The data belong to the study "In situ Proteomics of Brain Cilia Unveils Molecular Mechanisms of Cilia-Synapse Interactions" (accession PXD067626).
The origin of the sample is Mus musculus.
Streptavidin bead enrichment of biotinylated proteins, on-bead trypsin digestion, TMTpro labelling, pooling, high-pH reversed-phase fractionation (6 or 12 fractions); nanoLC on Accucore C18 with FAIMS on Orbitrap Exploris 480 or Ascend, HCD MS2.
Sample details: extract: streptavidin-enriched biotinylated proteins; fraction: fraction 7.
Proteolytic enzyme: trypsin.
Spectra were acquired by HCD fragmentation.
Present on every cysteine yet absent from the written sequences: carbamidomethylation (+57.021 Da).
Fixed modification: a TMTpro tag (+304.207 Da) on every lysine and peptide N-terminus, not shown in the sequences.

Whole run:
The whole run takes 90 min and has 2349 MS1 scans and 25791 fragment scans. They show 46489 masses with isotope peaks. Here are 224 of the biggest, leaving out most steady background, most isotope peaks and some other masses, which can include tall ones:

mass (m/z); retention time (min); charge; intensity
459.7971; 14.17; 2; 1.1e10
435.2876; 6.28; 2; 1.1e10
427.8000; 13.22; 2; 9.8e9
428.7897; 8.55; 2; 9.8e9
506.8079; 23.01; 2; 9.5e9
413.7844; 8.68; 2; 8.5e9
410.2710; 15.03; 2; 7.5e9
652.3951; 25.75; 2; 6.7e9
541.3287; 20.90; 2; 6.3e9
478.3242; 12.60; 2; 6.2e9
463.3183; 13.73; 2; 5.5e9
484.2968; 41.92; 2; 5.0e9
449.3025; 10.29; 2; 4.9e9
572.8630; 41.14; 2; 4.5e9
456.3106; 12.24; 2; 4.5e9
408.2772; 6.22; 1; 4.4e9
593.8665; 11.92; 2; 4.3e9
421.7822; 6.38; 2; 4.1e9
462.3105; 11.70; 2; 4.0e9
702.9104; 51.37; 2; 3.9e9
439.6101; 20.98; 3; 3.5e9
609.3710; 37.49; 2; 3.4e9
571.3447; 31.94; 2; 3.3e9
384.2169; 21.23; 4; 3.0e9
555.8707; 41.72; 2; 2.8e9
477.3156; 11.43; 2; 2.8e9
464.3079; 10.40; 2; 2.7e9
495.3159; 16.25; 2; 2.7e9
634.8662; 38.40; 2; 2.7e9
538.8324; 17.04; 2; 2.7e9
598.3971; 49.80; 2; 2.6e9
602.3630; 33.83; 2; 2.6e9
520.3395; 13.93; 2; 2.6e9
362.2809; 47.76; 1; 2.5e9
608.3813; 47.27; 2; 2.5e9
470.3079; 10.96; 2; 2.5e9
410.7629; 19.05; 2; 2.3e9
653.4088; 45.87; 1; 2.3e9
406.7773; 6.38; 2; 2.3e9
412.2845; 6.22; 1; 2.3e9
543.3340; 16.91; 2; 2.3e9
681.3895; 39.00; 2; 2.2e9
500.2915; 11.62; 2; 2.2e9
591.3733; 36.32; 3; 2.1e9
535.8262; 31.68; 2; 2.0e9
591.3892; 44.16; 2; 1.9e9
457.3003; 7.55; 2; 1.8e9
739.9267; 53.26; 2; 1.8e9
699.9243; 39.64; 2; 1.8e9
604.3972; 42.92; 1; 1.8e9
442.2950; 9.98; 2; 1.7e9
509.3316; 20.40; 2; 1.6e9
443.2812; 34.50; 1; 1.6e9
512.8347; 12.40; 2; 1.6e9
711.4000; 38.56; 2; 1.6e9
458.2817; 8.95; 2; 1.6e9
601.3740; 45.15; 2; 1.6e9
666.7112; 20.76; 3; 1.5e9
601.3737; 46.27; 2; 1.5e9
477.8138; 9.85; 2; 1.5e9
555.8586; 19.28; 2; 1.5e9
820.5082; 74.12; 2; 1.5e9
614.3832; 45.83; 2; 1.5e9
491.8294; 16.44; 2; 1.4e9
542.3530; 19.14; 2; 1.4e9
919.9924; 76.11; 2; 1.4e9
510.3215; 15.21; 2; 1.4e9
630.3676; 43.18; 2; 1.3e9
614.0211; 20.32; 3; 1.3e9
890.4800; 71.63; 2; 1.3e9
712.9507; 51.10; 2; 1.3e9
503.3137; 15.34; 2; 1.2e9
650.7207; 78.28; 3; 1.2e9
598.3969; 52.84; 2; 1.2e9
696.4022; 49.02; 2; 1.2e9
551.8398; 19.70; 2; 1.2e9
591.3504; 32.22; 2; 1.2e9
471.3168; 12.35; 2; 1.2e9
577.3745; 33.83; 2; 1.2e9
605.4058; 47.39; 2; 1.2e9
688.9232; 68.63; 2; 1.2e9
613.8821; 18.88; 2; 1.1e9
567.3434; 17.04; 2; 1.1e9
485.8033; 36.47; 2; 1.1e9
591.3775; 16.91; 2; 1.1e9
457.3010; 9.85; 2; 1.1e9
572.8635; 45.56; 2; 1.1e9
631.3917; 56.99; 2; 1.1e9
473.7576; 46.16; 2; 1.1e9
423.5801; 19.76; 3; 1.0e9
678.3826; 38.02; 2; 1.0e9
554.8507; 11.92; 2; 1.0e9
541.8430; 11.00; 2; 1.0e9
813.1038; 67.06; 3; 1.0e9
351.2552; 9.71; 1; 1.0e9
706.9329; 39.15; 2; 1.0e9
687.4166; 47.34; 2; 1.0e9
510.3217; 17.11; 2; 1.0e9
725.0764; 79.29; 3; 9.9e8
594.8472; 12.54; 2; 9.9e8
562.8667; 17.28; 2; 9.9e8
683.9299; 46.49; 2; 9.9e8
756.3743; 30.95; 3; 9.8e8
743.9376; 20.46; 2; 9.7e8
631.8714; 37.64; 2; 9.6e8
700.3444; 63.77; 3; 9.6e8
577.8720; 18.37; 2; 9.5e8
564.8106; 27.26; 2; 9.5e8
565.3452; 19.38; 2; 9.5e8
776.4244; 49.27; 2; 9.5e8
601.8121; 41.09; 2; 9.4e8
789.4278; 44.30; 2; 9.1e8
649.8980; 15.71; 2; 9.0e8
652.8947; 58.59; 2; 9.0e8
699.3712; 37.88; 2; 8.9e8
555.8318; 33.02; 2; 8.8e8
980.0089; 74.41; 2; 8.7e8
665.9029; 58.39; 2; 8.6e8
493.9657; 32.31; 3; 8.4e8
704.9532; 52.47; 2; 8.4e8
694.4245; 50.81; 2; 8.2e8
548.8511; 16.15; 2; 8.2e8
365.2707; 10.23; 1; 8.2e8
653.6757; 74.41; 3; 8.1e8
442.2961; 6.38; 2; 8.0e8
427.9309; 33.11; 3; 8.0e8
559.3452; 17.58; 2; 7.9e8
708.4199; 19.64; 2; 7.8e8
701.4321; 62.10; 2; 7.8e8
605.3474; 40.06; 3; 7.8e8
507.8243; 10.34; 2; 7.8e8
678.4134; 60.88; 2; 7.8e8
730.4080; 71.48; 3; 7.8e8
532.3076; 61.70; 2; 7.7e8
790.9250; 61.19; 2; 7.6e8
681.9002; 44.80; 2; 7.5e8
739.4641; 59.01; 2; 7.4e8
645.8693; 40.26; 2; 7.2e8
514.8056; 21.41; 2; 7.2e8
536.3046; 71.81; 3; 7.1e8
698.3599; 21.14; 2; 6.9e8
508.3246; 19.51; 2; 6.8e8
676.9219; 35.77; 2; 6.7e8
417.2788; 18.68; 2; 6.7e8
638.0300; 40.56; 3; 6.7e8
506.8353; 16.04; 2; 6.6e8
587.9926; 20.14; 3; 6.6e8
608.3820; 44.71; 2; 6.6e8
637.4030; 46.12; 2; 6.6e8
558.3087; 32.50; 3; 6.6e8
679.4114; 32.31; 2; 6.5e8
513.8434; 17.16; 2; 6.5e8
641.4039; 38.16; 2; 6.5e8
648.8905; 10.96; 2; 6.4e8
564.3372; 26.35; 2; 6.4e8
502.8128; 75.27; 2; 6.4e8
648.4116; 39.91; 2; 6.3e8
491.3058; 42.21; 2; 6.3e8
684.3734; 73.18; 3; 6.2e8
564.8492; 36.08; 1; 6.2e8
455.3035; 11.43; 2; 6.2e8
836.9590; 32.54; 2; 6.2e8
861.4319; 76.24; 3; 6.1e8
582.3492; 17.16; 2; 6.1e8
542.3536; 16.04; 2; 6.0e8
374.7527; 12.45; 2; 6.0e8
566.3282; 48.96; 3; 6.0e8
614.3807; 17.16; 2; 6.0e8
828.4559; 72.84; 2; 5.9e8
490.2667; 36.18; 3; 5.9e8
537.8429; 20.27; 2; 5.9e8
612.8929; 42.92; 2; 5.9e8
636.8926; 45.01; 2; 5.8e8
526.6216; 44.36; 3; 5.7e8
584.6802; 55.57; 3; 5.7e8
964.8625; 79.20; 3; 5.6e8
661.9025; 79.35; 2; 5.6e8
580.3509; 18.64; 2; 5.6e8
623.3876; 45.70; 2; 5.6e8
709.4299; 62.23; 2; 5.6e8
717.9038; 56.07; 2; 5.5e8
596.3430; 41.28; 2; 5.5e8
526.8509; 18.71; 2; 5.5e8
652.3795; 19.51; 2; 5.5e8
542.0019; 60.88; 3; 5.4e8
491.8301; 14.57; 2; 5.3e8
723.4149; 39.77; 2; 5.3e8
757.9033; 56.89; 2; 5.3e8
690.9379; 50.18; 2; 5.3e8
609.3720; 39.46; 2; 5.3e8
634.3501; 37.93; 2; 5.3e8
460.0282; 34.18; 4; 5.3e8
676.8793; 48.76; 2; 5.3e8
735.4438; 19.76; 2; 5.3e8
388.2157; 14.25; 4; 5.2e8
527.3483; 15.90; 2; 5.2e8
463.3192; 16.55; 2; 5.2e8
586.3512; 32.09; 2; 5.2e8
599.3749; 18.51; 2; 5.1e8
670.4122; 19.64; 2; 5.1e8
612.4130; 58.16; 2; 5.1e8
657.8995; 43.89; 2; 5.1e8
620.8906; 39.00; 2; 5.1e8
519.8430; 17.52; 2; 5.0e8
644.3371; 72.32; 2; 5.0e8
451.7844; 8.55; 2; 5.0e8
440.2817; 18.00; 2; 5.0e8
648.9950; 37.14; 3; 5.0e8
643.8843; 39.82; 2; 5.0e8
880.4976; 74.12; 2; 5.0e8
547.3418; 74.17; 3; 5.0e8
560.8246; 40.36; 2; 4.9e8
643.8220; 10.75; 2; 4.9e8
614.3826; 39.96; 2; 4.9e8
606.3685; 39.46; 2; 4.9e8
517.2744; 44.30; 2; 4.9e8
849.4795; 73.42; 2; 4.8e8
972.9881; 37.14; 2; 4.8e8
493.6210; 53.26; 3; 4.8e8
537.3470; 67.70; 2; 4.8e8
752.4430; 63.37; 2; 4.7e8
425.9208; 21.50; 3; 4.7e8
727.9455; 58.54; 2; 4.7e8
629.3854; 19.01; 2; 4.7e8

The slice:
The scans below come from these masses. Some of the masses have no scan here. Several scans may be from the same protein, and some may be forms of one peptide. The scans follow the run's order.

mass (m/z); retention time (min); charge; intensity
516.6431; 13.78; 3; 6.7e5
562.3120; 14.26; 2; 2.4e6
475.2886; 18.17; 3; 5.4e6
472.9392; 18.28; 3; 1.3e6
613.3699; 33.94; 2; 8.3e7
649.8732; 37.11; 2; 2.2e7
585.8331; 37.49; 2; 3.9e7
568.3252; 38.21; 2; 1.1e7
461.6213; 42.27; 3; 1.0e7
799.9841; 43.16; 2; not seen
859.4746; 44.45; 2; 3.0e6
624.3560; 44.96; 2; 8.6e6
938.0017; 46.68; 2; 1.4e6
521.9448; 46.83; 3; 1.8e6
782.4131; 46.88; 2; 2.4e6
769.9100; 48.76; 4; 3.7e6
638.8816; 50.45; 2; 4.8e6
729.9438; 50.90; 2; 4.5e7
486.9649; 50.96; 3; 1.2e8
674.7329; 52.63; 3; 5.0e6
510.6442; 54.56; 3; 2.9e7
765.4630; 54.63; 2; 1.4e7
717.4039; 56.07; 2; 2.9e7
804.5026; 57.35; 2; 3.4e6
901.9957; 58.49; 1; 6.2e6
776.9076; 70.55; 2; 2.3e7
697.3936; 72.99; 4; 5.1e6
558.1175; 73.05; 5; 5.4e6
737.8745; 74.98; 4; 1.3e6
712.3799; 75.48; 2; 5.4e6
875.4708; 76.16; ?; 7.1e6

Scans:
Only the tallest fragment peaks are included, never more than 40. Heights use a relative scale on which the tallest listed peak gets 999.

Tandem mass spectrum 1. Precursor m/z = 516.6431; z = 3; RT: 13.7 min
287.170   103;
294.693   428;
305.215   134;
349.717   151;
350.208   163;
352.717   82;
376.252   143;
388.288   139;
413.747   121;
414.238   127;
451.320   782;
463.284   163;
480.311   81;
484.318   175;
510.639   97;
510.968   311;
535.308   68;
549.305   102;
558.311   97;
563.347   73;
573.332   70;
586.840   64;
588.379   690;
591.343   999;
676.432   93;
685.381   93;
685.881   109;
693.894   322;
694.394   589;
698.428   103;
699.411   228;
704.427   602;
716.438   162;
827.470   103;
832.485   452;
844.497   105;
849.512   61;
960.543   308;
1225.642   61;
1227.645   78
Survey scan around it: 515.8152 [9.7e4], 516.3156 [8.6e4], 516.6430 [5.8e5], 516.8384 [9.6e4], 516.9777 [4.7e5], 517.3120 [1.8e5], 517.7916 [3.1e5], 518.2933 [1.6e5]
Explained peaks:
294.693 → y2^2
305.215 → cleaved tag
350.208 → y3-NH3^2
376.252 → b1
414.238 → y4-NH3^2
451.320 → y1
463.284 → b2
510.639 → precursor-H2O^3
510.968 → precursor-NH3^3
549.305 → b7^2
563.347 → a3
573.332 → b3-H2O
586.840 → y7^2
588.379 → y2
591.343 → b3
676.432 → a4
698.428 → y3-H2O
699.411 → y3-NH3
704.427 → b4
716.438 → y3
827.470 → y4-NH3
832.485 → b5
844.497 → y4
960.543 → b6
Peptide: ASQIQQHK, probability 0.99
Source protein: General vesicular transport factor p115 (Uso1, Q9Z1Z0)

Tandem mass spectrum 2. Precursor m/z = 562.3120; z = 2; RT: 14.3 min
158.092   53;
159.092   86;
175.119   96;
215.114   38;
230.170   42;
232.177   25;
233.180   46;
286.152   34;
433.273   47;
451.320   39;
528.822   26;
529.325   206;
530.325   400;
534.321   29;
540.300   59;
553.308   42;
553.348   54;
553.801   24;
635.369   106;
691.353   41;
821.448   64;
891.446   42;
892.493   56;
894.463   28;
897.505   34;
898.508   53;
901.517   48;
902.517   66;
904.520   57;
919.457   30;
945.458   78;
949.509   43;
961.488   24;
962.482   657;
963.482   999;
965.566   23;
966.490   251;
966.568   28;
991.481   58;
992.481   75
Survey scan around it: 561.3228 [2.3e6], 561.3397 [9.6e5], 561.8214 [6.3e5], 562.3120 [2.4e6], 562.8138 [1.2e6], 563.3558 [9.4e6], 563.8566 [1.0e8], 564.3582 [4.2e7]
Explained peaks:
158.092 → y1-NH3
159.092 → immonium W
175.119 → y1
215.114 → y2-NH3
286.152 → y3-NH3
433.273 → b1
534.321 → b2
553.308 → precursor-H2O^2
553.801 → precursor-NH3^2
635.369 → b3
691.353 → y6
821.448 → b4
892.493 → b5
949.509 → b6
Peptide: QTTWAGR, probability 0.99
Source protein: DENN domain-containing protein 4B (Dennd4b, Q3U1Y4)

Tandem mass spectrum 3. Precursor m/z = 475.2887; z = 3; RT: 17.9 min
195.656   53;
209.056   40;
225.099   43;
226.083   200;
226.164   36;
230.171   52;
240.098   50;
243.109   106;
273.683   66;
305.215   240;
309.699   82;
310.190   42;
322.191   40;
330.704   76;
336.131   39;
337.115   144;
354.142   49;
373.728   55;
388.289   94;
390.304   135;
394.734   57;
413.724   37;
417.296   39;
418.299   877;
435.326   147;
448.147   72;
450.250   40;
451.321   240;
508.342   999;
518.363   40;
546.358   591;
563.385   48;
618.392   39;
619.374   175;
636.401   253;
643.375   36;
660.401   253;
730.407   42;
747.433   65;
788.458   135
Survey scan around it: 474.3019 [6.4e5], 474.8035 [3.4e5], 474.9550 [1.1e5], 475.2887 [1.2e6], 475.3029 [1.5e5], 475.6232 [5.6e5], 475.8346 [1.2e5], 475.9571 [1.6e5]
Explained peaks:
226.164 → y1^2
243.109 → internal QN
305.215 → cleaved tag
310.190 → y3-NH3^2
390.304 → a1
418.299 → b1
451.321 → y1
508.342 → y2
518.363 → a2
546.358 → b2
618.392 → y3-H2O
619.374 → y3-NH3
636.401 → y3
643.375 → b3-NH3
660.401 → b3
747.433 → y4-NH3
788.458 → b4
Peptide: LQNQQGK, probability 0.99
Source protein: Mitochondrial glutamate carrier 2 (Slc25a18, Q9DB41)

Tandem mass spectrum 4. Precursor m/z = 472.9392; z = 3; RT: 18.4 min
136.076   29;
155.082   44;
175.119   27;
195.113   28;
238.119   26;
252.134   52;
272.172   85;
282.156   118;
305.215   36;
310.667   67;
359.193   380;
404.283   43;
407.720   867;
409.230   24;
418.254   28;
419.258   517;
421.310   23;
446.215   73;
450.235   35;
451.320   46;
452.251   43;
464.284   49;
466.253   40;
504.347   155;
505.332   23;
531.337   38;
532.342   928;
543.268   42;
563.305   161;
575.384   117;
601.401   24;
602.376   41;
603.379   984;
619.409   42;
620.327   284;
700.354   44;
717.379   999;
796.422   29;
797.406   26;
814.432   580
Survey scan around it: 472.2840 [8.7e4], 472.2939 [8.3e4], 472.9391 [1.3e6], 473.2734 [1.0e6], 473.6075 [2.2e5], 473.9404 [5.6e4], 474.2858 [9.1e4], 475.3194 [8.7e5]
Explained peaks:
155.082 → internal PG
175.119 → y1
195.113 → internal PP
252.134 → internal PPG
272.172 → y2
282.156 → y5^2
305.215 → cleaved tag
310.667 → y6^2
359.193 → y7^2
407.720 → y8^2
409.230 → y3
419.258 → b1
446.215 → internal PGPGH
466.253 → y4
504.347 → a2
532.342 → b2
543.268 → internal PPGPGH
563.305 → y5
575.384 → a3
603.379 → b3
620.327 → y6
700.354 → y7-NH3
717.379 → y7
797.406 → y8-NH3
814.432 → y8
Peptide: NLAPPGPGHPR, probability 0.99
Source protein: DENN domain-containing protein 4B (Dennd4b, Q3U1Y4)

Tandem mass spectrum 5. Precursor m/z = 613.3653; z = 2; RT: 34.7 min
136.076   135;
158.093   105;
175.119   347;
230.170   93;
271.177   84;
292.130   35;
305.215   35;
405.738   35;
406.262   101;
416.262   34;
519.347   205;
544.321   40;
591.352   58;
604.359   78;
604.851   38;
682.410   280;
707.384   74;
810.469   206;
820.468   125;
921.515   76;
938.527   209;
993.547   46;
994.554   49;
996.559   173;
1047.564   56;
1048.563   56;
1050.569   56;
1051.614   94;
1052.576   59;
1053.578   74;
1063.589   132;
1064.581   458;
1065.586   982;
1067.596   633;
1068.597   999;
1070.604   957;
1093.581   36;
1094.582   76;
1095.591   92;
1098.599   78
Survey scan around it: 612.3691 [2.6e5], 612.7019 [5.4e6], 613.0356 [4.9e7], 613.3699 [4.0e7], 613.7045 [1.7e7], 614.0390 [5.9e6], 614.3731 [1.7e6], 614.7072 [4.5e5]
Explained peaks:
136.076 → immonium Y
158.093 → y1-NH3
175.119 → y1
271.177 → y2-NH3
305.215 → cleaved tag
406.262 → b1
416.262 → y3
519.347 → b2
544.321 → y4
604.359 → precursor-H2O^2
604.851 → precursor-NH3^2
682.410 → b3
707.384 → y5
810.469 → b4
820.468 → y6
938.527 → b5
1051.614 → b6
Peptide: TLYQQLR, probability 0.99
Source protein: Metaxin-2 (Mtx2, O88441)

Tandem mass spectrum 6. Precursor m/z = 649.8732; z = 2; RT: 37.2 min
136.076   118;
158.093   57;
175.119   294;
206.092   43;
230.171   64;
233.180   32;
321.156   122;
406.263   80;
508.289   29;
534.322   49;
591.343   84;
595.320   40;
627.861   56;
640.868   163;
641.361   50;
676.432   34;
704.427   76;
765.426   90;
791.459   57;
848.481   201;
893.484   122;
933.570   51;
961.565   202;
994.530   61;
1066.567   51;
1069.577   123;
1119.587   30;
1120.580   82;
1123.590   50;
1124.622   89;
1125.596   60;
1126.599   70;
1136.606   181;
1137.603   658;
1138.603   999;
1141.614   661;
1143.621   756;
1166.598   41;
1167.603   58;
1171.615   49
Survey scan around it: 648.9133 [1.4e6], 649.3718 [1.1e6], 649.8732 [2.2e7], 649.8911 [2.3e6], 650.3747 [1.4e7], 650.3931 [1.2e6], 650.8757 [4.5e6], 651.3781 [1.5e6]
Explained peaks:
136.076 → immonium Y
158.093 → y1-NH3
175.119 → y1
321.156 → y2-NH3
406.263 → b1
508.289 → y4
534.322 → b2
591.343 → b3
595.320 → y5
640.868 → precursor-H2O^2
641.361 → precursor-NH3^2
676.432 → a4
704.427 → b4
765.426 → y7
791.459 → b5
848.481 → b6
893.484 → y8
933.570 → a7
961.565 → b7
1124.622 → b8
Peptide: TQGLSGLYR, probability 0.99
Source protein: Mitochondrial glutamate carrier 2 (Slc25a18, Q9DB41)

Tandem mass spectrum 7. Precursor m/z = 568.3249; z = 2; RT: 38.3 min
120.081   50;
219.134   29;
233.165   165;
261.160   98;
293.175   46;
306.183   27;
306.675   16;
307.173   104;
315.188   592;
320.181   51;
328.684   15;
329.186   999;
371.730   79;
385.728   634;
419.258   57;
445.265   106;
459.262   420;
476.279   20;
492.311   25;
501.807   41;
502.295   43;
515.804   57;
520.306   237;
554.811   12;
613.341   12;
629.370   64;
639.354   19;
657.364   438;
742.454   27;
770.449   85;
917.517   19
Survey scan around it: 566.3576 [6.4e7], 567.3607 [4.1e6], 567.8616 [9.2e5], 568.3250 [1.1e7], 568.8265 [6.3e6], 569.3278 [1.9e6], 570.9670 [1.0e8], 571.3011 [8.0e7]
Explained peaks:
120.081 → immonium F
219.134 → y2
233.165 → internal IF-CO
261.160 → internal IF
385.728 → b4^2
419.258 → b1
459.262 → b5^2
492.311 → a2
502.295 → b2-H2O
515.804 → b6^2
520.306 → b2
629.370 → a3
639.354 → b3-H2O
657.364 → b3
742.454 → a4
770.449 → b4
917.517 → b5
Peptide: NTHIFIS, probability 0.99
Source protein: ADP/ATP translocase 2 (Slc25a5, P51881)

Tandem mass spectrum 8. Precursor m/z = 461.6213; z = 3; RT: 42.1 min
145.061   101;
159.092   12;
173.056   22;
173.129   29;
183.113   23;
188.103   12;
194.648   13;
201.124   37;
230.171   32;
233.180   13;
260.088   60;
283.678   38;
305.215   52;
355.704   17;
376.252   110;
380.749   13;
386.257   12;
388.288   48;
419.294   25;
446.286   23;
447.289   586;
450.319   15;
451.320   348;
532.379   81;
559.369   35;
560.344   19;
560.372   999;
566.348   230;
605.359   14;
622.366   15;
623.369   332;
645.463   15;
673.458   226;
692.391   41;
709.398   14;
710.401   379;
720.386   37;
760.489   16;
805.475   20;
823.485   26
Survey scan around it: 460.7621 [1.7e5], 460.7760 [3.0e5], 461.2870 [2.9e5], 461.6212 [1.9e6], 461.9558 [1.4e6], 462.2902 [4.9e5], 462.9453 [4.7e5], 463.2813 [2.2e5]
Explained peaks:
145.061 → internal SG
173.056 → internal GD
173.129 → internal LS-CO
183.113 → internal LS-H2O
201.124 → internal LS
260.088 → internal SGD
283.678 → y2^2
305.215 → cleaved tag
355.704 → y4^2
376.252 → b1
419.294 → a2
447.289 → b2
451.320 → y1
532.379 → a3
560.372 → b3
566.348 → y2
605.359 → y3-H2O
623.369 → y3
645.463 → a4
673.458 → b4
692.391 → y4-H2O
710.401 → y4
760.489 → b5
805.475 → y5-H2O
823.485 → y5
Peptide: AAILSGDK, probability 0.99
Source protein: Heat shock cognate 71 kDa protein (Hspa8, P63017)

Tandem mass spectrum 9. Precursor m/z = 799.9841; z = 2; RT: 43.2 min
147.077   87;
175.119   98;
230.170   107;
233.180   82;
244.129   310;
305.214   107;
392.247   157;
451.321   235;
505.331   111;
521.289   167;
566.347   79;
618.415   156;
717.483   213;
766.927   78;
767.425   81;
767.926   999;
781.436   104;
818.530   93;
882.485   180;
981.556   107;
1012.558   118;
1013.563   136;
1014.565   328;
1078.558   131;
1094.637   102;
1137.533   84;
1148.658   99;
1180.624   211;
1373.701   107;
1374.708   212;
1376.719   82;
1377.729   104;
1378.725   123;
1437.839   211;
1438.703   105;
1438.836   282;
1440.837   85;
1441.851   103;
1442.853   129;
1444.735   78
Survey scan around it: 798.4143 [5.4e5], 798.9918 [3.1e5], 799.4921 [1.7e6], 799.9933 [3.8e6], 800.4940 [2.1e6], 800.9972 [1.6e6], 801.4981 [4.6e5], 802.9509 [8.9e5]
Explained peaks:
305.214 → cleaved tag
392.247 → b1
451.321 → y1
505.331 → b2
566.347 → y2
618.415 → b3
717.483 → b4
781.436 → y4
818.530 → b5
882.485 → y5
981.556 → y6
1094.637 → y7
1148.658 → b8
Peptide: SILVTSQDK, probability 0.99
Source protein: Ral guanine nucleotide dissociation stimulator (Ralgds, Q03385) (or a close relative)

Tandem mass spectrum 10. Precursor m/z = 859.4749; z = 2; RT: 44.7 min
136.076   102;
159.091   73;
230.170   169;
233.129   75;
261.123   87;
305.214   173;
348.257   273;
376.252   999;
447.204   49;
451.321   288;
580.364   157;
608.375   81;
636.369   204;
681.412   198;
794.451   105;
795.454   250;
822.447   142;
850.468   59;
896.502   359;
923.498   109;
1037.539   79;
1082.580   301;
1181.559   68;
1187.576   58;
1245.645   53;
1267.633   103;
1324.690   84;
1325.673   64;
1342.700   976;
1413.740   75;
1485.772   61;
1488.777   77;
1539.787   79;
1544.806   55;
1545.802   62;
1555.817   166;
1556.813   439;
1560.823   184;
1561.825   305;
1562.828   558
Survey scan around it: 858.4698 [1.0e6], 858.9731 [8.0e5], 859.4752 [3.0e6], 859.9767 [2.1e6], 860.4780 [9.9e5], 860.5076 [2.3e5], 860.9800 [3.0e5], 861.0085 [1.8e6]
Explained peaks:
136.076 → immonium Y
159.091 → immonium W
233.129 → internal PY-CO
261.123 → internal PY
305.214 → cleaved tag
348.257 → a1
376.252 → b1
447.204 → internal PYW
451.321 → y1
580.364 → y2
608.375 → a3
636.369 → b3
681.412 → y3
794.451 → a4
795.454 → y4
822.447 → b4
850.468 → precursor-H2O^2
896.502 → y5
923.498 → b5
1037.539 → b6
1082.580 → y6
1245.645 → y7
1267.633 → b8
1324.690 → y8-H2O
1325.673 → y8-NH3
1342.700 → y8
Peptide: APYWTNTEK, probability 0.99
Source protein: Fibroblast growth factor receptor 2 (Fgfr2, P21803)

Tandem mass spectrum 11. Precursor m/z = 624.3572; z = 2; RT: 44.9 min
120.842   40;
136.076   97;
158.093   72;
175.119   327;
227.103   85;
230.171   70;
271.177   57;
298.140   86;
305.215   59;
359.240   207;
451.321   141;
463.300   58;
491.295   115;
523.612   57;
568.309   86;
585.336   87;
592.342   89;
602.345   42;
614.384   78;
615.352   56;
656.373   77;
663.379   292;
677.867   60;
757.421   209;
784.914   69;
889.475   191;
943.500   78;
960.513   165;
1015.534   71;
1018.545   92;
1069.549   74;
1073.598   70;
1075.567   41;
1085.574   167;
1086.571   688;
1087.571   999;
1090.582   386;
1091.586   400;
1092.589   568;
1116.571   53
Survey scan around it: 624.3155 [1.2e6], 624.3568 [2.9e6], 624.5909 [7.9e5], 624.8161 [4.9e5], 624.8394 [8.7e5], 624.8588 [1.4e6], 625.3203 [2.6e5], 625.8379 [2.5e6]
Explained peaks:
158.093 → y1-NH3
175.119 → y1
271.177 → y2-NH3
298.140 → internal APE
305.215 → cleaved tag
359.240 → y3
463.300 → a1
491.295 → b1
568.309 → y5-NH3
585.336 → y5
592.342 → b2
615.352 → precursor-H2O^2
656.373 → y6
663.379 → b3
757.421 → y7
889.475 → b5
960.513 → b6
1073.598 → b7
Peptide: WTAPEALR, probability 0.95
Source protein: Tyrosine-protein kinase CSK (Csk, P41241) (or a close relative)

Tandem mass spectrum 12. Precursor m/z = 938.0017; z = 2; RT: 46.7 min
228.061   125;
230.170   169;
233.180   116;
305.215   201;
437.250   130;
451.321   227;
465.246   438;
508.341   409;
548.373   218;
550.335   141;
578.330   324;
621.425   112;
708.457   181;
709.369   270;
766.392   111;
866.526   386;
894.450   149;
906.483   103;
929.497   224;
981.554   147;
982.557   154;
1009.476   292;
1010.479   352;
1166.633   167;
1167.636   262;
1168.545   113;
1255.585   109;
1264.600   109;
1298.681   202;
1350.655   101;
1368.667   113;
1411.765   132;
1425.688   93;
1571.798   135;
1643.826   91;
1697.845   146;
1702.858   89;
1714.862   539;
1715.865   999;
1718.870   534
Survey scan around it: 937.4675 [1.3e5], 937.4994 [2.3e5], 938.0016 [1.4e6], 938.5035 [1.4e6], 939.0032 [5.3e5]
Explained peaks:
305.215 → cleaved tag
437.250 → a1
451.321 → y1
465.246 → b1
508.341 → y2
550.335 → a2
578.330 → b2
621.425 → y3
708.457 → y4
709.369 → b3
766.392 → b4
866.526 → y6
894.450 → b5
929.497 → precursor-NH3^2
981.554 → y7
982.557 → y7 13C
1009.476 → b6
1010.479 → b6 13C
1166.633 → y9
Peptide: CIMGQDGTSLGK, probability 0.99
Source protein: Serine palmitoyltransferase 2 (Sptlc2, P97363)

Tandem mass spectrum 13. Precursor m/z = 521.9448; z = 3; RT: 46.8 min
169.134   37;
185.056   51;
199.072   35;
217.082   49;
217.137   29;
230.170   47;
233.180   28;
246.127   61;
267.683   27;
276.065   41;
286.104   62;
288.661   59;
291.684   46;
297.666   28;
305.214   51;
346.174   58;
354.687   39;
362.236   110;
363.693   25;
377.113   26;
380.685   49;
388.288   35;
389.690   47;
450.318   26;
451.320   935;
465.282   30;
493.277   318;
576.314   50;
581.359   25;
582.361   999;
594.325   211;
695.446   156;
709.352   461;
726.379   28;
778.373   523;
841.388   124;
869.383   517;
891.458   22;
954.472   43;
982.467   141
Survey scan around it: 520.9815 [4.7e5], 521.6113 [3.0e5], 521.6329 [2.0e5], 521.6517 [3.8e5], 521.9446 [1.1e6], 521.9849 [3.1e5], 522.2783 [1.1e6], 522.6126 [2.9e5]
Explained peaks:
199.072 → internal TD-H2O
217.082 → internal TD
276.065 → internal DC
291.684 → y2^2
305.214 → cleaved tag
362.236 → b1
377.113 → internal TDC
451.320 → y1
465.282 → a2
493.277 → b2
576.314 → b3-H2O
582.361 → y2
594.325 → b3
695.446 → y3
709.352 → b4
841.388 → a5
869.383 → b5
954.472 → a6
982.467 → b6
Peptide: GMTDCLMK, probability 0.99
Source protein: Mitochondrial glutamate carrier 2 (Slc25a18, Q9DB41)

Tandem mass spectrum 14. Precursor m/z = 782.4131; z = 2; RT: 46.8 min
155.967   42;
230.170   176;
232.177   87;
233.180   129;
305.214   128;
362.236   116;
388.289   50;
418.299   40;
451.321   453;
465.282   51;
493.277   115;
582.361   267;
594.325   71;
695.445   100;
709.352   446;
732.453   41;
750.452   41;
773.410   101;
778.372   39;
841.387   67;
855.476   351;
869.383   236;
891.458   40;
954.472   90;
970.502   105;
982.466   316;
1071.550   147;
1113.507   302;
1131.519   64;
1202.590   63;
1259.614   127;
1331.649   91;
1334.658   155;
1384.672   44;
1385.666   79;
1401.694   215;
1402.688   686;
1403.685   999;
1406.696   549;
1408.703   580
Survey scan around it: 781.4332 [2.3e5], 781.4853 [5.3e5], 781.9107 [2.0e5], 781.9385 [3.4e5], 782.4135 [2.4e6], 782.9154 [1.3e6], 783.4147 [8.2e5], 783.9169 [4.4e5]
The same neutral mass as scan 13, in a different charge state and at about the same time. Recurring here: that scan's b2, b3, b4, b5, b6, y1, y2 and y3.
Explained peaks:
305.214 → cleaved tag
362.236 → b1
451.321 → y1
465.282 → a2
493.277 → b2
582.361 → y2
594.325 → b3
695.445 → y3
709.352 → b4
773.410 → precursor-H2O^2
841.387 → a5
855.476 → y4
869.383 → b5
954.472 → a6
970.502 → y5
982.466 → b6
1071.550 → y6
1113.507 → b7
1202.590 → y7
Peptide: GMTDCLMK, probability 0.99
Source protein: Mitochondrial glutamate carrier 2 (Slc25a18, Q9DB41)

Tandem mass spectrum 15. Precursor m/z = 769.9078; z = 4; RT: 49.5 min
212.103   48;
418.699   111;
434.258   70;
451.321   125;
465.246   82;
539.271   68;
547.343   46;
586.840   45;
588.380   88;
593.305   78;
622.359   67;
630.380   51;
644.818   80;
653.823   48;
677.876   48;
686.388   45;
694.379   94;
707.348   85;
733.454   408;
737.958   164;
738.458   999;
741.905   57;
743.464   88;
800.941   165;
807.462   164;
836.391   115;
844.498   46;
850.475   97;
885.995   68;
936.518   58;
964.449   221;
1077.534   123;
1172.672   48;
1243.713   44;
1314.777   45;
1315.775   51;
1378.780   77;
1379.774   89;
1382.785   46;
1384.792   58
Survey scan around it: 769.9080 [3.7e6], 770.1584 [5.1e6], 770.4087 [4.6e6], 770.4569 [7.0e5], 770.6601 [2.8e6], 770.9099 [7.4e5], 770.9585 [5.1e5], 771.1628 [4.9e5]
Against scan 1, this peptide measures about 1528.69 Da heavier. Shared peaks include that scan's y1, y2, y4 and y7^2.
Explained peaks:
451.321 → y1
465.246 → b1
586.840 → y7^2
588.380 → y2
593.305 → b2
622.359 → y8^2
677.876 → y9-NH3^2
686.388 → y9^2
707.348 → b3
741.905 → y10-NH3^2
800.941 → y11^2
836.391 → b4
844.498 → y4
850.475 → y12^2
885.995 → y13^2
936.518 → y14^2
964.449 → b5
1077.534 → b6
1172.672 → y7
1243.713 → y8
Peptide: CQNEQLQTAVTQQASQIQQHK, probability 0.99
Source protein: General vesicular transport factor p115 (Uso1, Q9Z1Z0)

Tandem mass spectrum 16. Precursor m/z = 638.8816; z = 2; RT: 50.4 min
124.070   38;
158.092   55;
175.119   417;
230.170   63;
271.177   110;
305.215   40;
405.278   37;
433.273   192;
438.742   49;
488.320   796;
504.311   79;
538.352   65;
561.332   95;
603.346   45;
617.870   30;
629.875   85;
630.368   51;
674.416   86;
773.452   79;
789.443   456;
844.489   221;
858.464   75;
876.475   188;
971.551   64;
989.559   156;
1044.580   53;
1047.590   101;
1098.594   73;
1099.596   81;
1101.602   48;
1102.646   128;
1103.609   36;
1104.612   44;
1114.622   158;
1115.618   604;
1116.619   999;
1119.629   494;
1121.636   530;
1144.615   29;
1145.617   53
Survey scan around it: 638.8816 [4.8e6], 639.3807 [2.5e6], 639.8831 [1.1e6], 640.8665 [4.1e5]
Explained peaks:
158.092 → y1-NH3
175.119 → y1
271.177 → y2-NH3
305.215 → cleaved tag
405.278 → a1
433.273 → b1
488.320 → y4
504.311 → b2
561.332 → b3
603.346 → y5
629.875 → precursor-H2O^2
630.368 → precursor-NH3^2
674.416 → b4
773.452 → y7
789.443 → b5
844.489 → y8
858.464 → b6-H2O
876.475 → b6
971.551 → b7-H2O
989.559 → b7
1102.646 → b8
Peptide: QAGIDSLLR, probability 0.99
Source protein: Trafficking protein particle complex subunit 4 (Trappc4, Q9ES56)

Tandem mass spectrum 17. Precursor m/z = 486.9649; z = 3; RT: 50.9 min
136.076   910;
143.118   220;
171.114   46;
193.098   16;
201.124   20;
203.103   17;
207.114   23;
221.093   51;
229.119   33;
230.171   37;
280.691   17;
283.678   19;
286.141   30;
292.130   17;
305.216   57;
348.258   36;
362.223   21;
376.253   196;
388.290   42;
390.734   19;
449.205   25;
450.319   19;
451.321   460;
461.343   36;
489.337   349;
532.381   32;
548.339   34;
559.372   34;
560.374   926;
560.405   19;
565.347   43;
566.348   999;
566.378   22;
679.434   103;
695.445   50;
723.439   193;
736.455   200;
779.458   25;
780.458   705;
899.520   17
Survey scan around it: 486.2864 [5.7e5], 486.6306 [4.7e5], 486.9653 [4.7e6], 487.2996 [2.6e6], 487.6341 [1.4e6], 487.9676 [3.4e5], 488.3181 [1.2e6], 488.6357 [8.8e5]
Explained peaks:
136.076 → immonium Y
143.118 → internal GL-CO
171.114 → internal GL
193.098 → internal YG-CO
201.124 → internal LD-CO
221.093 → internal YG
229.119 → internal LD
283.678 → y2^2
286.141 → internal GLD
292.130 → internal AYG
305.216 → cleaved tag
348.258 → a1
376.253 → b1
449.205 → internal YGLD
451.321 → y1
461.343 → a2
489.337 → b2
532.381 → a3
548.339 → y2-H2O
560.374 → b3
566.348 → y2
679.434 → y3
695.445 → a4
723.439 → b4
736.455 → y4
780.458 → b5
899.520 → y5
Peptide: AIAYGLDK, probability 0.85; else ALAYGLDK, probability 0.10
Leucine and isoleucine cannot be told apart here.
Source protein: Heat shock cognate 71 kDa protein (Hspa8, P63017) (or a close relative)

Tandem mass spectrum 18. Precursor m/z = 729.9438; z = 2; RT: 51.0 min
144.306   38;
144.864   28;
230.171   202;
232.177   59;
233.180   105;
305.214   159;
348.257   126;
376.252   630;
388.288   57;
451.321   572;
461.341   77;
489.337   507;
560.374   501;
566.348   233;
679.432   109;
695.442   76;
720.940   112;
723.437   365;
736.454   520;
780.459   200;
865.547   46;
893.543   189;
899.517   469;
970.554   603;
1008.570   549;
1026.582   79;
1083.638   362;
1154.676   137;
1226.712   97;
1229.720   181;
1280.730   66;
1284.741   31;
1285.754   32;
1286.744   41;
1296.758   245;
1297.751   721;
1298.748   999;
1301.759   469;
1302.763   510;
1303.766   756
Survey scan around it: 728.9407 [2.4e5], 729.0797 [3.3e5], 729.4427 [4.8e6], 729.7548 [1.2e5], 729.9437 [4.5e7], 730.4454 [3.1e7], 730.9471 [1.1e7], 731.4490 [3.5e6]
Same neutral mass as scan 17, at another charge and at about the same time. The peaks in common include scan 17's b3, b4, b5, y1, y2, y3, y4 and y5.
Explained peaks:
305.214 → cleaved tag
348.257 → a1
376.252 → b1
451.321 → y1
461.341 → a2
489.337 → b2
560.374 → b3
566.348 → y2
679.432 → y3
695.442 → a4
720.940 → precursor-H2O^2
723.437 → b4
736.454 → y4
780.459 → b5
865.547 → a6
893.543 → b6
899.517 → y5
970.554 → y6
1008.570 → b7
1083.638 → y7
Peptide: AIAYGLDK, probability 0.85; else ALAYGLDK, probability 0.10
Leucine and isoleucine cannot be told apart here.
Source protein: Heat shock cognate 71 kDa protein (Hspa8, P63017) (or a close relative)

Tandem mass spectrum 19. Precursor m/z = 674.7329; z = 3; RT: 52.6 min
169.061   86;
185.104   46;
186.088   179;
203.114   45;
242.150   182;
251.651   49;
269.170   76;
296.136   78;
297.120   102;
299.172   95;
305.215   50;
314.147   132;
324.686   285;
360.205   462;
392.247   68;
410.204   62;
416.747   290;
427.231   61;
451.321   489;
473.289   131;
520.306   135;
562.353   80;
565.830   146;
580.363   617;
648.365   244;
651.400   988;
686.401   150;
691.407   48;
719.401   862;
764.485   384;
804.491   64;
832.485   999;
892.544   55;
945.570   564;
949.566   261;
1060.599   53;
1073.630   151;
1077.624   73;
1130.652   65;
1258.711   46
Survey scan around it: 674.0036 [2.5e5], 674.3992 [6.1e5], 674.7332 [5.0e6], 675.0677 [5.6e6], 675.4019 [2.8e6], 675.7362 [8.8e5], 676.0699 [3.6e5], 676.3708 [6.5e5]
Explained peaks:
186.088 → internal QG
242.150 → internal LQ
299.172 → internal LQG
305.215 → cleaved tag
314.147 → internal QGQ
392.247 → b1
427.231 → internal LQGQ
451.321 → y1
520.306 → b2
562.353 → y2-H2O
580.363 → y2
648.365 → b3
651.400 → y3
691.407 → a4
719.401 → b4
764.485 → y4
804.491 → a5
832.485 → b5
892.544 → y5
945.570 → b6
949.566 → y6
1060.599 → y7-NH3
1073.630 → b7
1077.624 → y7
1130.652 → b8
1258.711 → b9
Peptide: SQQALLQGQLAEK, probability 0.99
Source protein: General vesicular transport factor p115 (Uso1, Q9Z1Z0)

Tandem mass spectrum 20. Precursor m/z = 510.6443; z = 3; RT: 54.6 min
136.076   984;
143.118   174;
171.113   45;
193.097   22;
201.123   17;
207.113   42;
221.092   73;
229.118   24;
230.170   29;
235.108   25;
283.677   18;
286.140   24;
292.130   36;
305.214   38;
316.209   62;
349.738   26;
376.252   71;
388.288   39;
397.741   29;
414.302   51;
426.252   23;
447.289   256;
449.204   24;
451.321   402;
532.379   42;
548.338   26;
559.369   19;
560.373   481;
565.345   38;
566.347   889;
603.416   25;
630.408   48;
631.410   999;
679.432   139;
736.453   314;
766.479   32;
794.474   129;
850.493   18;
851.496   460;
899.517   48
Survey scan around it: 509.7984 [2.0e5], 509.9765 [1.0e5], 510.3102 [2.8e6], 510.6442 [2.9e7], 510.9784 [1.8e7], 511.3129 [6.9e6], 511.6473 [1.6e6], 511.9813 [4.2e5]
Relative to scan 18, the neutral mass is about 71.04 Da heavier. Recurring here: that scan's b1, y1, y2, y3, y4 and y5. Moved by the same mass: that scan's b2 to 560.373 (b3 here), b3 to 631.410 (b4 here), b4 to 794.474 (b5 here), b5 to 851.496 (b6 here).
Explained peaks:
136.076 → immonium Y
143.118 → internal GL-CO
171.113 → internal GL
193.097 → internal YG-CO
201.123 → internal LD-CO
207.113 → internal AY-CO
221.092 → internal YG
229.118 → internal LD
235.108 → internal AY
283.677 → y2^2
286.140 → internal GLD
292.130 → internal AYG
305.214 → cleaved tag
376.252 → b1
447.289 → b2
449.204 → internal YGLD
451.321 → y1
532.379 → a3
548.338 → y2-H2O
560.373 → b3
566.347 → y2
603.416 → a4
631.410 → b4
679.432 → y3
736.453 → y4
766.479 → a5
794.474 → b5
851.496 → b6
899.517 → y5
Peptide: AAIAYGLDK, probability 0.60; else AALAYGLDK, probability 0.40
Leucine and isoleucine cannot be told apart here.
Source protein: Heat shock cognate 71 kDa protein (Hspa8, P63017) (or a close relative)

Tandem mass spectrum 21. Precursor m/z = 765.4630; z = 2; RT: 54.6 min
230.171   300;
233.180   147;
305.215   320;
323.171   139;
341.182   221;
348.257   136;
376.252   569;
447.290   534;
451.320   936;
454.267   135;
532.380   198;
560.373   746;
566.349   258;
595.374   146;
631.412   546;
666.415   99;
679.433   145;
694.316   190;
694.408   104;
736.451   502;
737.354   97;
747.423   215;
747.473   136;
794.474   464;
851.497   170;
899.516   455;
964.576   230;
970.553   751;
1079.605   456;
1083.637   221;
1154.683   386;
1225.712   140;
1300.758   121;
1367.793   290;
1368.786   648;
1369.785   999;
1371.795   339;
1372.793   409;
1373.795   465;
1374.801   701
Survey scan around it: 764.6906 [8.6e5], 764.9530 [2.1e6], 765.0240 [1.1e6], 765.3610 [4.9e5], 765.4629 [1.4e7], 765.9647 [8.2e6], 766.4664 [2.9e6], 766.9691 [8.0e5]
Against scan 18, the neutral mass is about 71.04 Da heavier. Recurring here: that scan's b1, y1, y2, y3, y4, y5, y6 and y7. Moved by the same mass: that scan's b2 to 560.373 (b3 here), b3 to 631.412 (b4 here), b4 to 794.474 (b5 here), b5 to 851.497 (b6 here), b6 to 964.576 (b7 here).
Explained peaks:
305.215 → cleaved tag
348.257 → a1
376.252 → b1
447.290 → b2
451.320 → y1
532.380 → a3
560.373 → b3
566.349 → y2
631.412 → b4
679.433 → y3
736.451 → y4
794.474 → b5
851.497 → b6
899.516 → y5
964.576 → b7
970.553 → y6
1079.605 → b8
1083.637 → y7
1154.683 → y8
Peptide: AAIAYGLDK, probability 0.60; else AALAYGLDK, probability 0.40
Leucine and isoleucine cannot be told apart here.
Source protein: Heat shock cognate 71 kDa protein (Hspa8, P63017) (or a close relative)

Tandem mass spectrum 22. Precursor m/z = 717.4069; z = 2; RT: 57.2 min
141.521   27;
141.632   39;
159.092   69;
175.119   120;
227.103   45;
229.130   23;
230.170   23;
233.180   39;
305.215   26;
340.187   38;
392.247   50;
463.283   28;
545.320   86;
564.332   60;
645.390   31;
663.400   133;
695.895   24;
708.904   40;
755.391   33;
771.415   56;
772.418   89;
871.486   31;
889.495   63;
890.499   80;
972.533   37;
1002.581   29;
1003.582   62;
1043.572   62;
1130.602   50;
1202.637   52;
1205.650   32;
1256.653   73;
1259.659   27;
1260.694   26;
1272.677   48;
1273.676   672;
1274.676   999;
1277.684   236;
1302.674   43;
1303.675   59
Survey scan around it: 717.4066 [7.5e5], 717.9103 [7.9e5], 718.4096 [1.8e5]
Explained peaks:
159.092 → immonium W
175.119 → y1
229.130 → y2-NH3
305.215 → cleaved tag
340.187 → internal PEL
392.247 → b1
463.283 → b2
545.320 → y4
564.332 → b3
645.390 → b4-H2O
663.400 → b4
771.415 → y6
871.486 → b6-H2O
889.495 → b6
1002.581 → b7
Peptide: SATVPELWAR, probability 0.99
Source protein: DENN domain-containing protein 4B (Dennd4b, Q3U1Y4)

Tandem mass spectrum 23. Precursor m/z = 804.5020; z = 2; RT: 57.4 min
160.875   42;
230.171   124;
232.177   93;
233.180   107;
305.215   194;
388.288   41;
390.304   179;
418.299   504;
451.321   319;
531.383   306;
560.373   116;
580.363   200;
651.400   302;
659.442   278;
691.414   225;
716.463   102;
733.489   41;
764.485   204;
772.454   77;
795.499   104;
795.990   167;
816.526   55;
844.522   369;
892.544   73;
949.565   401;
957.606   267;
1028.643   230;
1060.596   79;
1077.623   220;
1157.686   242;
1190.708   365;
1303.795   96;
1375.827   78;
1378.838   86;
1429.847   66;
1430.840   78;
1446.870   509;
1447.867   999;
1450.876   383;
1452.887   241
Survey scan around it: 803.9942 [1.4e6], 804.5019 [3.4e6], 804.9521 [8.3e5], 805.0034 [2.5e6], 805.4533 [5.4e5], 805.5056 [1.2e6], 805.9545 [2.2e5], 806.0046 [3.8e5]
Relative to scan 19, the neutral mass is about 414.19 Da lighter. The peaks in common include scan 19's y1, y2, y3, y4, y5, y6 and y7. Moved by the same mass: scan 19's b5 to 418.299 (b1 here), b6 to 531.383 (b2 here), b7 to 659.442 (b3 here), b8 to 716.463 (b4 here), b9 to 844.522 (b5 here).
Explained peaks:
305.215 → cleaved tag
390.304 → a1
418.299 → b1
451.321 → y1
531.383 → b2
580.363 → y2
651.400 → y3
659.442 → b3
716.463 → b4
764.485 → y4
795.499 → precursor-H2O^2
795.990 → precursor-NH3^2
816.526 → a5
844.522 → b5
892.544 → y5
949.565 → y6
957.606 → b6
1028.643 → b7
1060.596 → y7-NH3
1077.623 → y7
1157.686 → b8
1190.708 → y8
Peptide: LLQGQLAEK, probability 0.99
Source protein: General vesicular transport factor p115 (Uso1, Q9Z1Z0)

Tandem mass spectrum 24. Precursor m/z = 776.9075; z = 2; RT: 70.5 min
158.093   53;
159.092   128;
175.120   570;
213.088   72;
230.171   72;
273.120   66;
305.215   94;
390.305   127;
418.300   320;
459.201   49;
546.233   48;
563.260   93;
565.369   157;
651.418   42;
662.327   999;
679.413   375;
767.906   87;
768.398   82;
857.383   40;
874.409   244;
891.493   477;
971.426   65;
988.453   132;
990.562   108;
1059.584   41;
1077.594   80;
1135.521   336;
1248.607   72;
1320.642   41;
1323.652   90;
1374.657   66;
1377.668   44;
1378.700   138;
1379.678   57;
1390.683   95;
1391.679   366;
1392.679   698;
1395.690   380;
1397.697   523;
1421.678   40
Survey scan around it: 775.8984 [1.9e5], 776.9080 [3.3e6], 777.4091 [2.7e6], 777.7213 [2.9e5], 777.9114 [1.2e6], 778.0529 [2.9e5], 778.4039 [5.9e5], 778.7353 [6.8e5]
Explained peaks:
158.093 → y1-NH3
159.092 → immonium W
175.120 → y1
213.088 → internal PD
273.120 → y2-NH3
305.215 → cleaved tag
390.305 → a1
418.300 → b1
459.201 → y3-NH3
546.233 → y4-NH3
563.260 → y4
565.369 → b2
651.418 → a3
662.327 → y5
679.413 → b3
767.906 → precursor-H2O^2
768.398 → precursor-NH3^2
857.383 → y7-NH3
874.409 → y7
891.493 → b5
971.426 → y8-NH3
988.453 → y8
990.562 → b6
1059.584 → b7-H2O
1077.594 → b7
1135.521 → y9
1378.700 → b9
Peptide: LFNPDVSWDR, probability 0.99
Source protein: Cytochrome c oxidase subunit NDUFA4 (Ndufa4, Q62425)

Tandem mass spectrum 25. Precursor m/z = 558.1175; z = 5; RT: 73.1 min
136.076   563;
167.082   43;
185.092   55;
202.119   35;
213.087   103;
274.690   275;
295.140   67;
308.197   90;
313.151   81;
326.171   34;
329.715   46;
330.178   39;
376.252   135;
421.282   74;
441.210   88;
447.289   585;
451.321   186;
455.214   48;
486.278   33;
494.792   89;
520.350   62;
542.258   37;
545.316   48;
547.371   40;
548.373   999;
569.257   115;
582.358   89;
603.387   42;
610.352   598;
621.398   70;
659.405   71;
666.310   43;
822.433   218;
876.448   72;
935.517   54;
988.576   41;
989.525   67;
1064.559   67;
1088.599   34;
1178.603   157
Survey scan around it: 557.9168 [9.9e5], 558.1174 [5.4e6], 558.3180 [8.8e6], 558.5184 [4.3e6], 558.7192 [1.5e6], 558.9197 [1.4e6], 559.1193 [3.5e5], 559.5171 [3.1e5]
Explained peaks:
136.076 → immonium Y
167.082 → internal PS-H2O
185.092 → internal PS
213.087 → internal PD
274.690 → y2^2
295.140 → internal PSQ-H2O
308.197 → internal PPL
313.151 → internal PSQ
326.171 → internal PDL
376.252 → b1
421.282 → internal PPLI
441.210 → internal PSQQ
447.289 → b2
451.321 → y1
455.214 → internal PDLE
486.278 → y6-NH3^2
494.792 → y6^2
520.350 → internal PPLIV
545.316 → y7^2
548.373 → y2
569.257 → internal PDLEN
582.358 → a3
610.352 → b3
621.398 → internal PPLIVT
659.405 → y3-NH3
666.310 → internal PDLENP
822.433 → b5
935.517 → b6
988.576 → y6
1064.559 → b7
1178.603 → b8
Peptide: AAYPDLENPPLIVTPSQQPK, probability 0.99
Source protein: Arginine--tRNA ligase, cytoplasmic (Rars1, Q9D0I9)

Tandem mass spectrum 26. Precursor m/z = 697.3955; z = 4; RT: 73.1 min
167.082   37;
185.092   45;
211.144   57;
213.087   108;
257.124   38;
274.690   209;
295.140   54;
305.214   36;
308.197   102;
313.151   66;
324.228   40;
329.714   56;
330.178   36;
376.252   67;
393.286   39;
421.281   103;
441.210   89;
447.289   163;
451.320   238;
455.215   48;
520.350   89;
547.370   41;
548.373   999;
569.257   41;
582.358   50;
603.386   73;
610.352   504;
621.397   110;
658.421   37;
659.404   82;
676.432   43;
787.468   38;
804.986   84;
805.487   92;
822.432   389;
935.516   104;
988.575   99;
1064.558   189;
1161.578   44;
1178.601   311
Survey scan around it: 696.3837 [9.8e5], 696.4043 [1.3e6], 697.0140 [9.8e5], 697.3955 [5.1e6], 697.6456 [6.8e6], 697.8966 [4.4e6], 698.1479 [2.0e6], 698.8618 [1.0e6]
The same neutral mass as scan 25, at another charge and at about the same time. Shared peaks include scan 25's b5, b6, b7, b8, y1, y2, y2^2 and y6.
Explained peaks:
167.082 → internal PS-H2O
185.092 → internal PS
211.144 → internal PL
213.087 → internal PD
257.124 → internal QQ
274.690 → y2^2
295.140 → internal PSQ-H2O
305.214 → cleaved tag
308.197 → internal PPL
313.151 → internal PSQ
324.228 → internal PLI
376.252 → b1
421.281 → internal PPLI
441.210 → internal PSQQ
447.289 → b2
451.320 → y1
455.215 → internal PDLE
520.350 → internal PPLIV
548.373 → y2
569.257 → internal PDLEN
582.358 → a3
610.352 → b3
621.397 → internal PPLIVT
658.421 → y3-H2O
659.404 → y3-NH3
676.432 → y3
787.468 → y4-NH3
804.986 → y12^2
805.487 → y12^2 13C
822.432 → b5
935.516 → b6
988.575 → y6
1064.558 → b7
1161.578 → b8-NH3
1178.601 → b8
Peptide: AAYPDLENPPLIVTPSQQPK, probability 0.99
Source protein: Arginine--tRNA ligase, cytoplasmic (Rars1, Q9D0I9)

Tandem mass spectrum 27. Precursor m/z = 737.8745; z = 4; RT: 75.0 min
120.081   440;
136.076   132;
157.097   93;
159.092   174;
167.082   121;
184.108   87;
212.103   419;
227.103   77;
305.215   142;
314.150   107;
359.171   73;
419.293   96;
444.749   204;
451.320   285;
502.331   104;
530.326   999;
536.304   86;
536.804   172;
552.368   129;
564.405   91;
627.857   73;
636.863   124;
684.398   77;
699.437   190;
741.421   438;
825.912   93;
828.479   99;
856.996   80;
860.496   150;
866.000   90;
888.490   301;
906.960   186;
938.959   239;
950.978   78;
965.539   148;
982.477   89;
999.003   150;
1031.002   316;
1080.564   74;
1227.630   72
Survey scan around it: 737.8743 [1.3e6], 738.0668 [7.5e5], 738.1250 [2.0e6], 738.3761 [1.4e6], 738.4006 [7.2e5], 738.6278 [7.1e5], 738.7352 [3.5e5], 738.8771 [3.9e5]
Explained peaks:
120.081 → immonium F
136.076 → immonium Y
184.108 → internal PN-CO
212.103 → internal PN
227.103 → internal PE
305.215 → cleaved tag
359.171 → internal PNF
451.320 → y1
502.331 → a2
530.326 → b2
552.368 → y2
699.437 → y3
741.421 → b4
825.912 → y10^2
828.479 → y4
860.496 → a5
888.490 → b5
906.960 → y12-CH4SO^2
938.959 → y12^2
965.539 → y5
982.477 → y13^2
999.003 → y14-CH4SO^2
1031.002 → y14^2
1080.564 → y6
1227.630 → y7
Peptide: PQPNFPSPEYM[Oxidation]IFDHEFTK, probability 0.99
Source protein: General vesicular transport factor p115 (Uso1, Q9Z1Z0)

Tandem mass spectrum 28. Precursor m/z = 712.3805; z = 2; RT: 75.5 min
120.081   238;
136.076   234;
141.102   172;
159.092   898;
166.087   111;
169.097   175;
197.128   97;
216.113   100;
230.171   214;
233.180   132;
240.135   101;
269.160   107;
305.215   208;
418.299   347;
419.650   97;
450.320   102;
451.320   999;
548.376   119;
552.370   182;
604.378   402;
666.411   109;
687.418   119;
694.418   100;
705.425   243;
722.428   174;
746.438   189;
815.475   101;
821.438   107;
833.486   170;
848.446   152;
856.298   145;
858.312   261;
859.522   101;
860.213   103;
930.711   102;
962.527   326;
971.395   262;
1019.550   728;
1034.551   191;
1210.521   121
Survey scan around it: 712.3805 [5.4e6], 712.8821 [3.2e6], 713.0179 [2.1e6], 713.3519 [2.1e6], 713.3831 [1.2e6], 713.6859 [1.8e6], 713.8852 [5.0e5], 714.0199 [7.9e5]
Explained peaks:
120.081 → immonium F
141.102 → internal PA-CO
159.092 → immonium W
166.087 → y1
169.097 → internal PA
240.135 → internal PAA
305.215 → cleaved tag
418.299 → b1
604.378 → b2
687.418 → b3-H2O
705.425 → b3
815.475 → b4-H2O
833.486 → b4
962.527 → b5
1019.550 → b6
Peptide: LWTQEGPAAF, probability 0.99
Source protein: Mitochondrial glutamate carrier 2 (Slc25a18, Q9DB41)

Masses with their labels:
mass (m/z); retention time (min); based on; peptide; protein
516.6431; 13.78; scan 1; ASQIQQHK; Uso1
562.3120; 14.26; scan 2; QTTWAGR; Dennd4b
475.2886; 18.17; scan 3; LQNQQGK; Slc25a18
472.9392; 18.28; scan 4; NLAPPGPGHPR; Dennd4b
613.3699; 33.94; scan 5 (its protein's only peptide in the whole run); TLYQQLR; Mtx2 (rests on one peptide)
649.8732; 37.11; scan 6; TQGLSGLYR; Slc25a18
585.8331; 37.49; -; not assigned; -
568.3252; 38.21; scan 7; NTHIFIS; Slc25a5
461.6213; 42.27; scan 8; AAILSGDK; Hspa8
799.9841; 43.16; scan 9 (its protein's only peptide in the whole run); SILVTSQDK; Ralgds (or a close relative) (rests on one peptide)
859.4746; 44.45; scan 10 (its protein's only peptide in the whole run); APYWTNTEK; Fgfr2 (rests on one peptide)
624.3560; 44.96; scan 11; WTAPEALR; Csk (or a close relative)
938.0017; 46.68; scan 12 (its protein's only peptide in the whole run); CIMGQDGTSLGK; Sptlc2 (rests on one peptide)
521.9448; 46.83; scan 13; GMTDCLMK; Slc25a18
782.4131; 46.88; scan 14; GMTDCLMK; Slc25a18
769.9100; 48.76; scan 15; CQNEQLQTAVTQQASQIQQHK; Uso1
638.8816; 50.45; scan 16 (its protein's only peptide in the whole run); QAGIDSLLR; Trappc4 (rests on one peptide)
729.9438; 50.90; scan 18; AIAYGLDK; Hspa8 (or a close relative)
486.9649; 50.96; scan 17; AIAYGLDK; Hspa8 (or a close relative)
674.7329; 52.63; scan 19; SQQALLQGQLAEK; Uso1
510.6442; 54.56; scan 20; AAIAYGLDK (I or L uncertain); Hspa8 (or a close relative)
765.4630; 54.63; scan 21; AAIAYGLDK (I or L uncertain); Hspa8 (or a close relative)
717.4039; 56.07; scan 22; SATVPELWAR; Dennd4b
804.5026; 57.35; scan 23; LLQGQLAEK; Uso1
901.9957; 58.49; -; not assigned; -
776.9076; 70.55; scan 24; LFNPDVSWDR; Ndufa4
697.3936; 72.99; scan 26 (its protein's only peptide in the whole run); AAYPDLENPPLIVTPSQQPK; Rars1 (rests on one peptide)
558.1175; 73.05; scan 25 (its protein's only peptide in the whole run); AAYPDLENPPLIVTPSQQPK; Rars1 (rests on one peptide)
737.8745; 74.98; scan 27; PQPNFPSPEYM[Oxidation]IFDHEFTK; Uso1
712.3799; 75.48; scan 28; LWTQEGPAAF; Slc25a18
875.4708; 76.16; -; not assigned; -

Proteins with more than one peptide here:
- Scans 1, 15, 19, 23 and 27: 5 peptides of General vesicular transport factor p115 (Uso1, Q9Z1Z0). These scans cover residues 597-615, 678-698 and 744-756 of its 959 residues.
- Scans 2, 4 and 22: 3 peptides of DENN domain-containing protein 4B (Dennd4b, Q3U1Y4). These scans cover residues 132-142, 756-765 and 938-944 of its 1499 residues.
- Scans 3, 6, 13, 14 and 28: 4 peptides of Mitochondrial glutamate carrier 2 (Slc25a18, Q9DB41). These scans cover residues 41-47, 52-59, 181-189 and 276-285 of its 320 residues.
- Scans 8, 17, 18, 20 and 21: 3 peptides of Heat shock cognate 71 kDa protein (Hspa8, P63017). These scans cover residues 179-187 and 377-384 of its 646 residues. 2 of the peptides could also come from a close relative.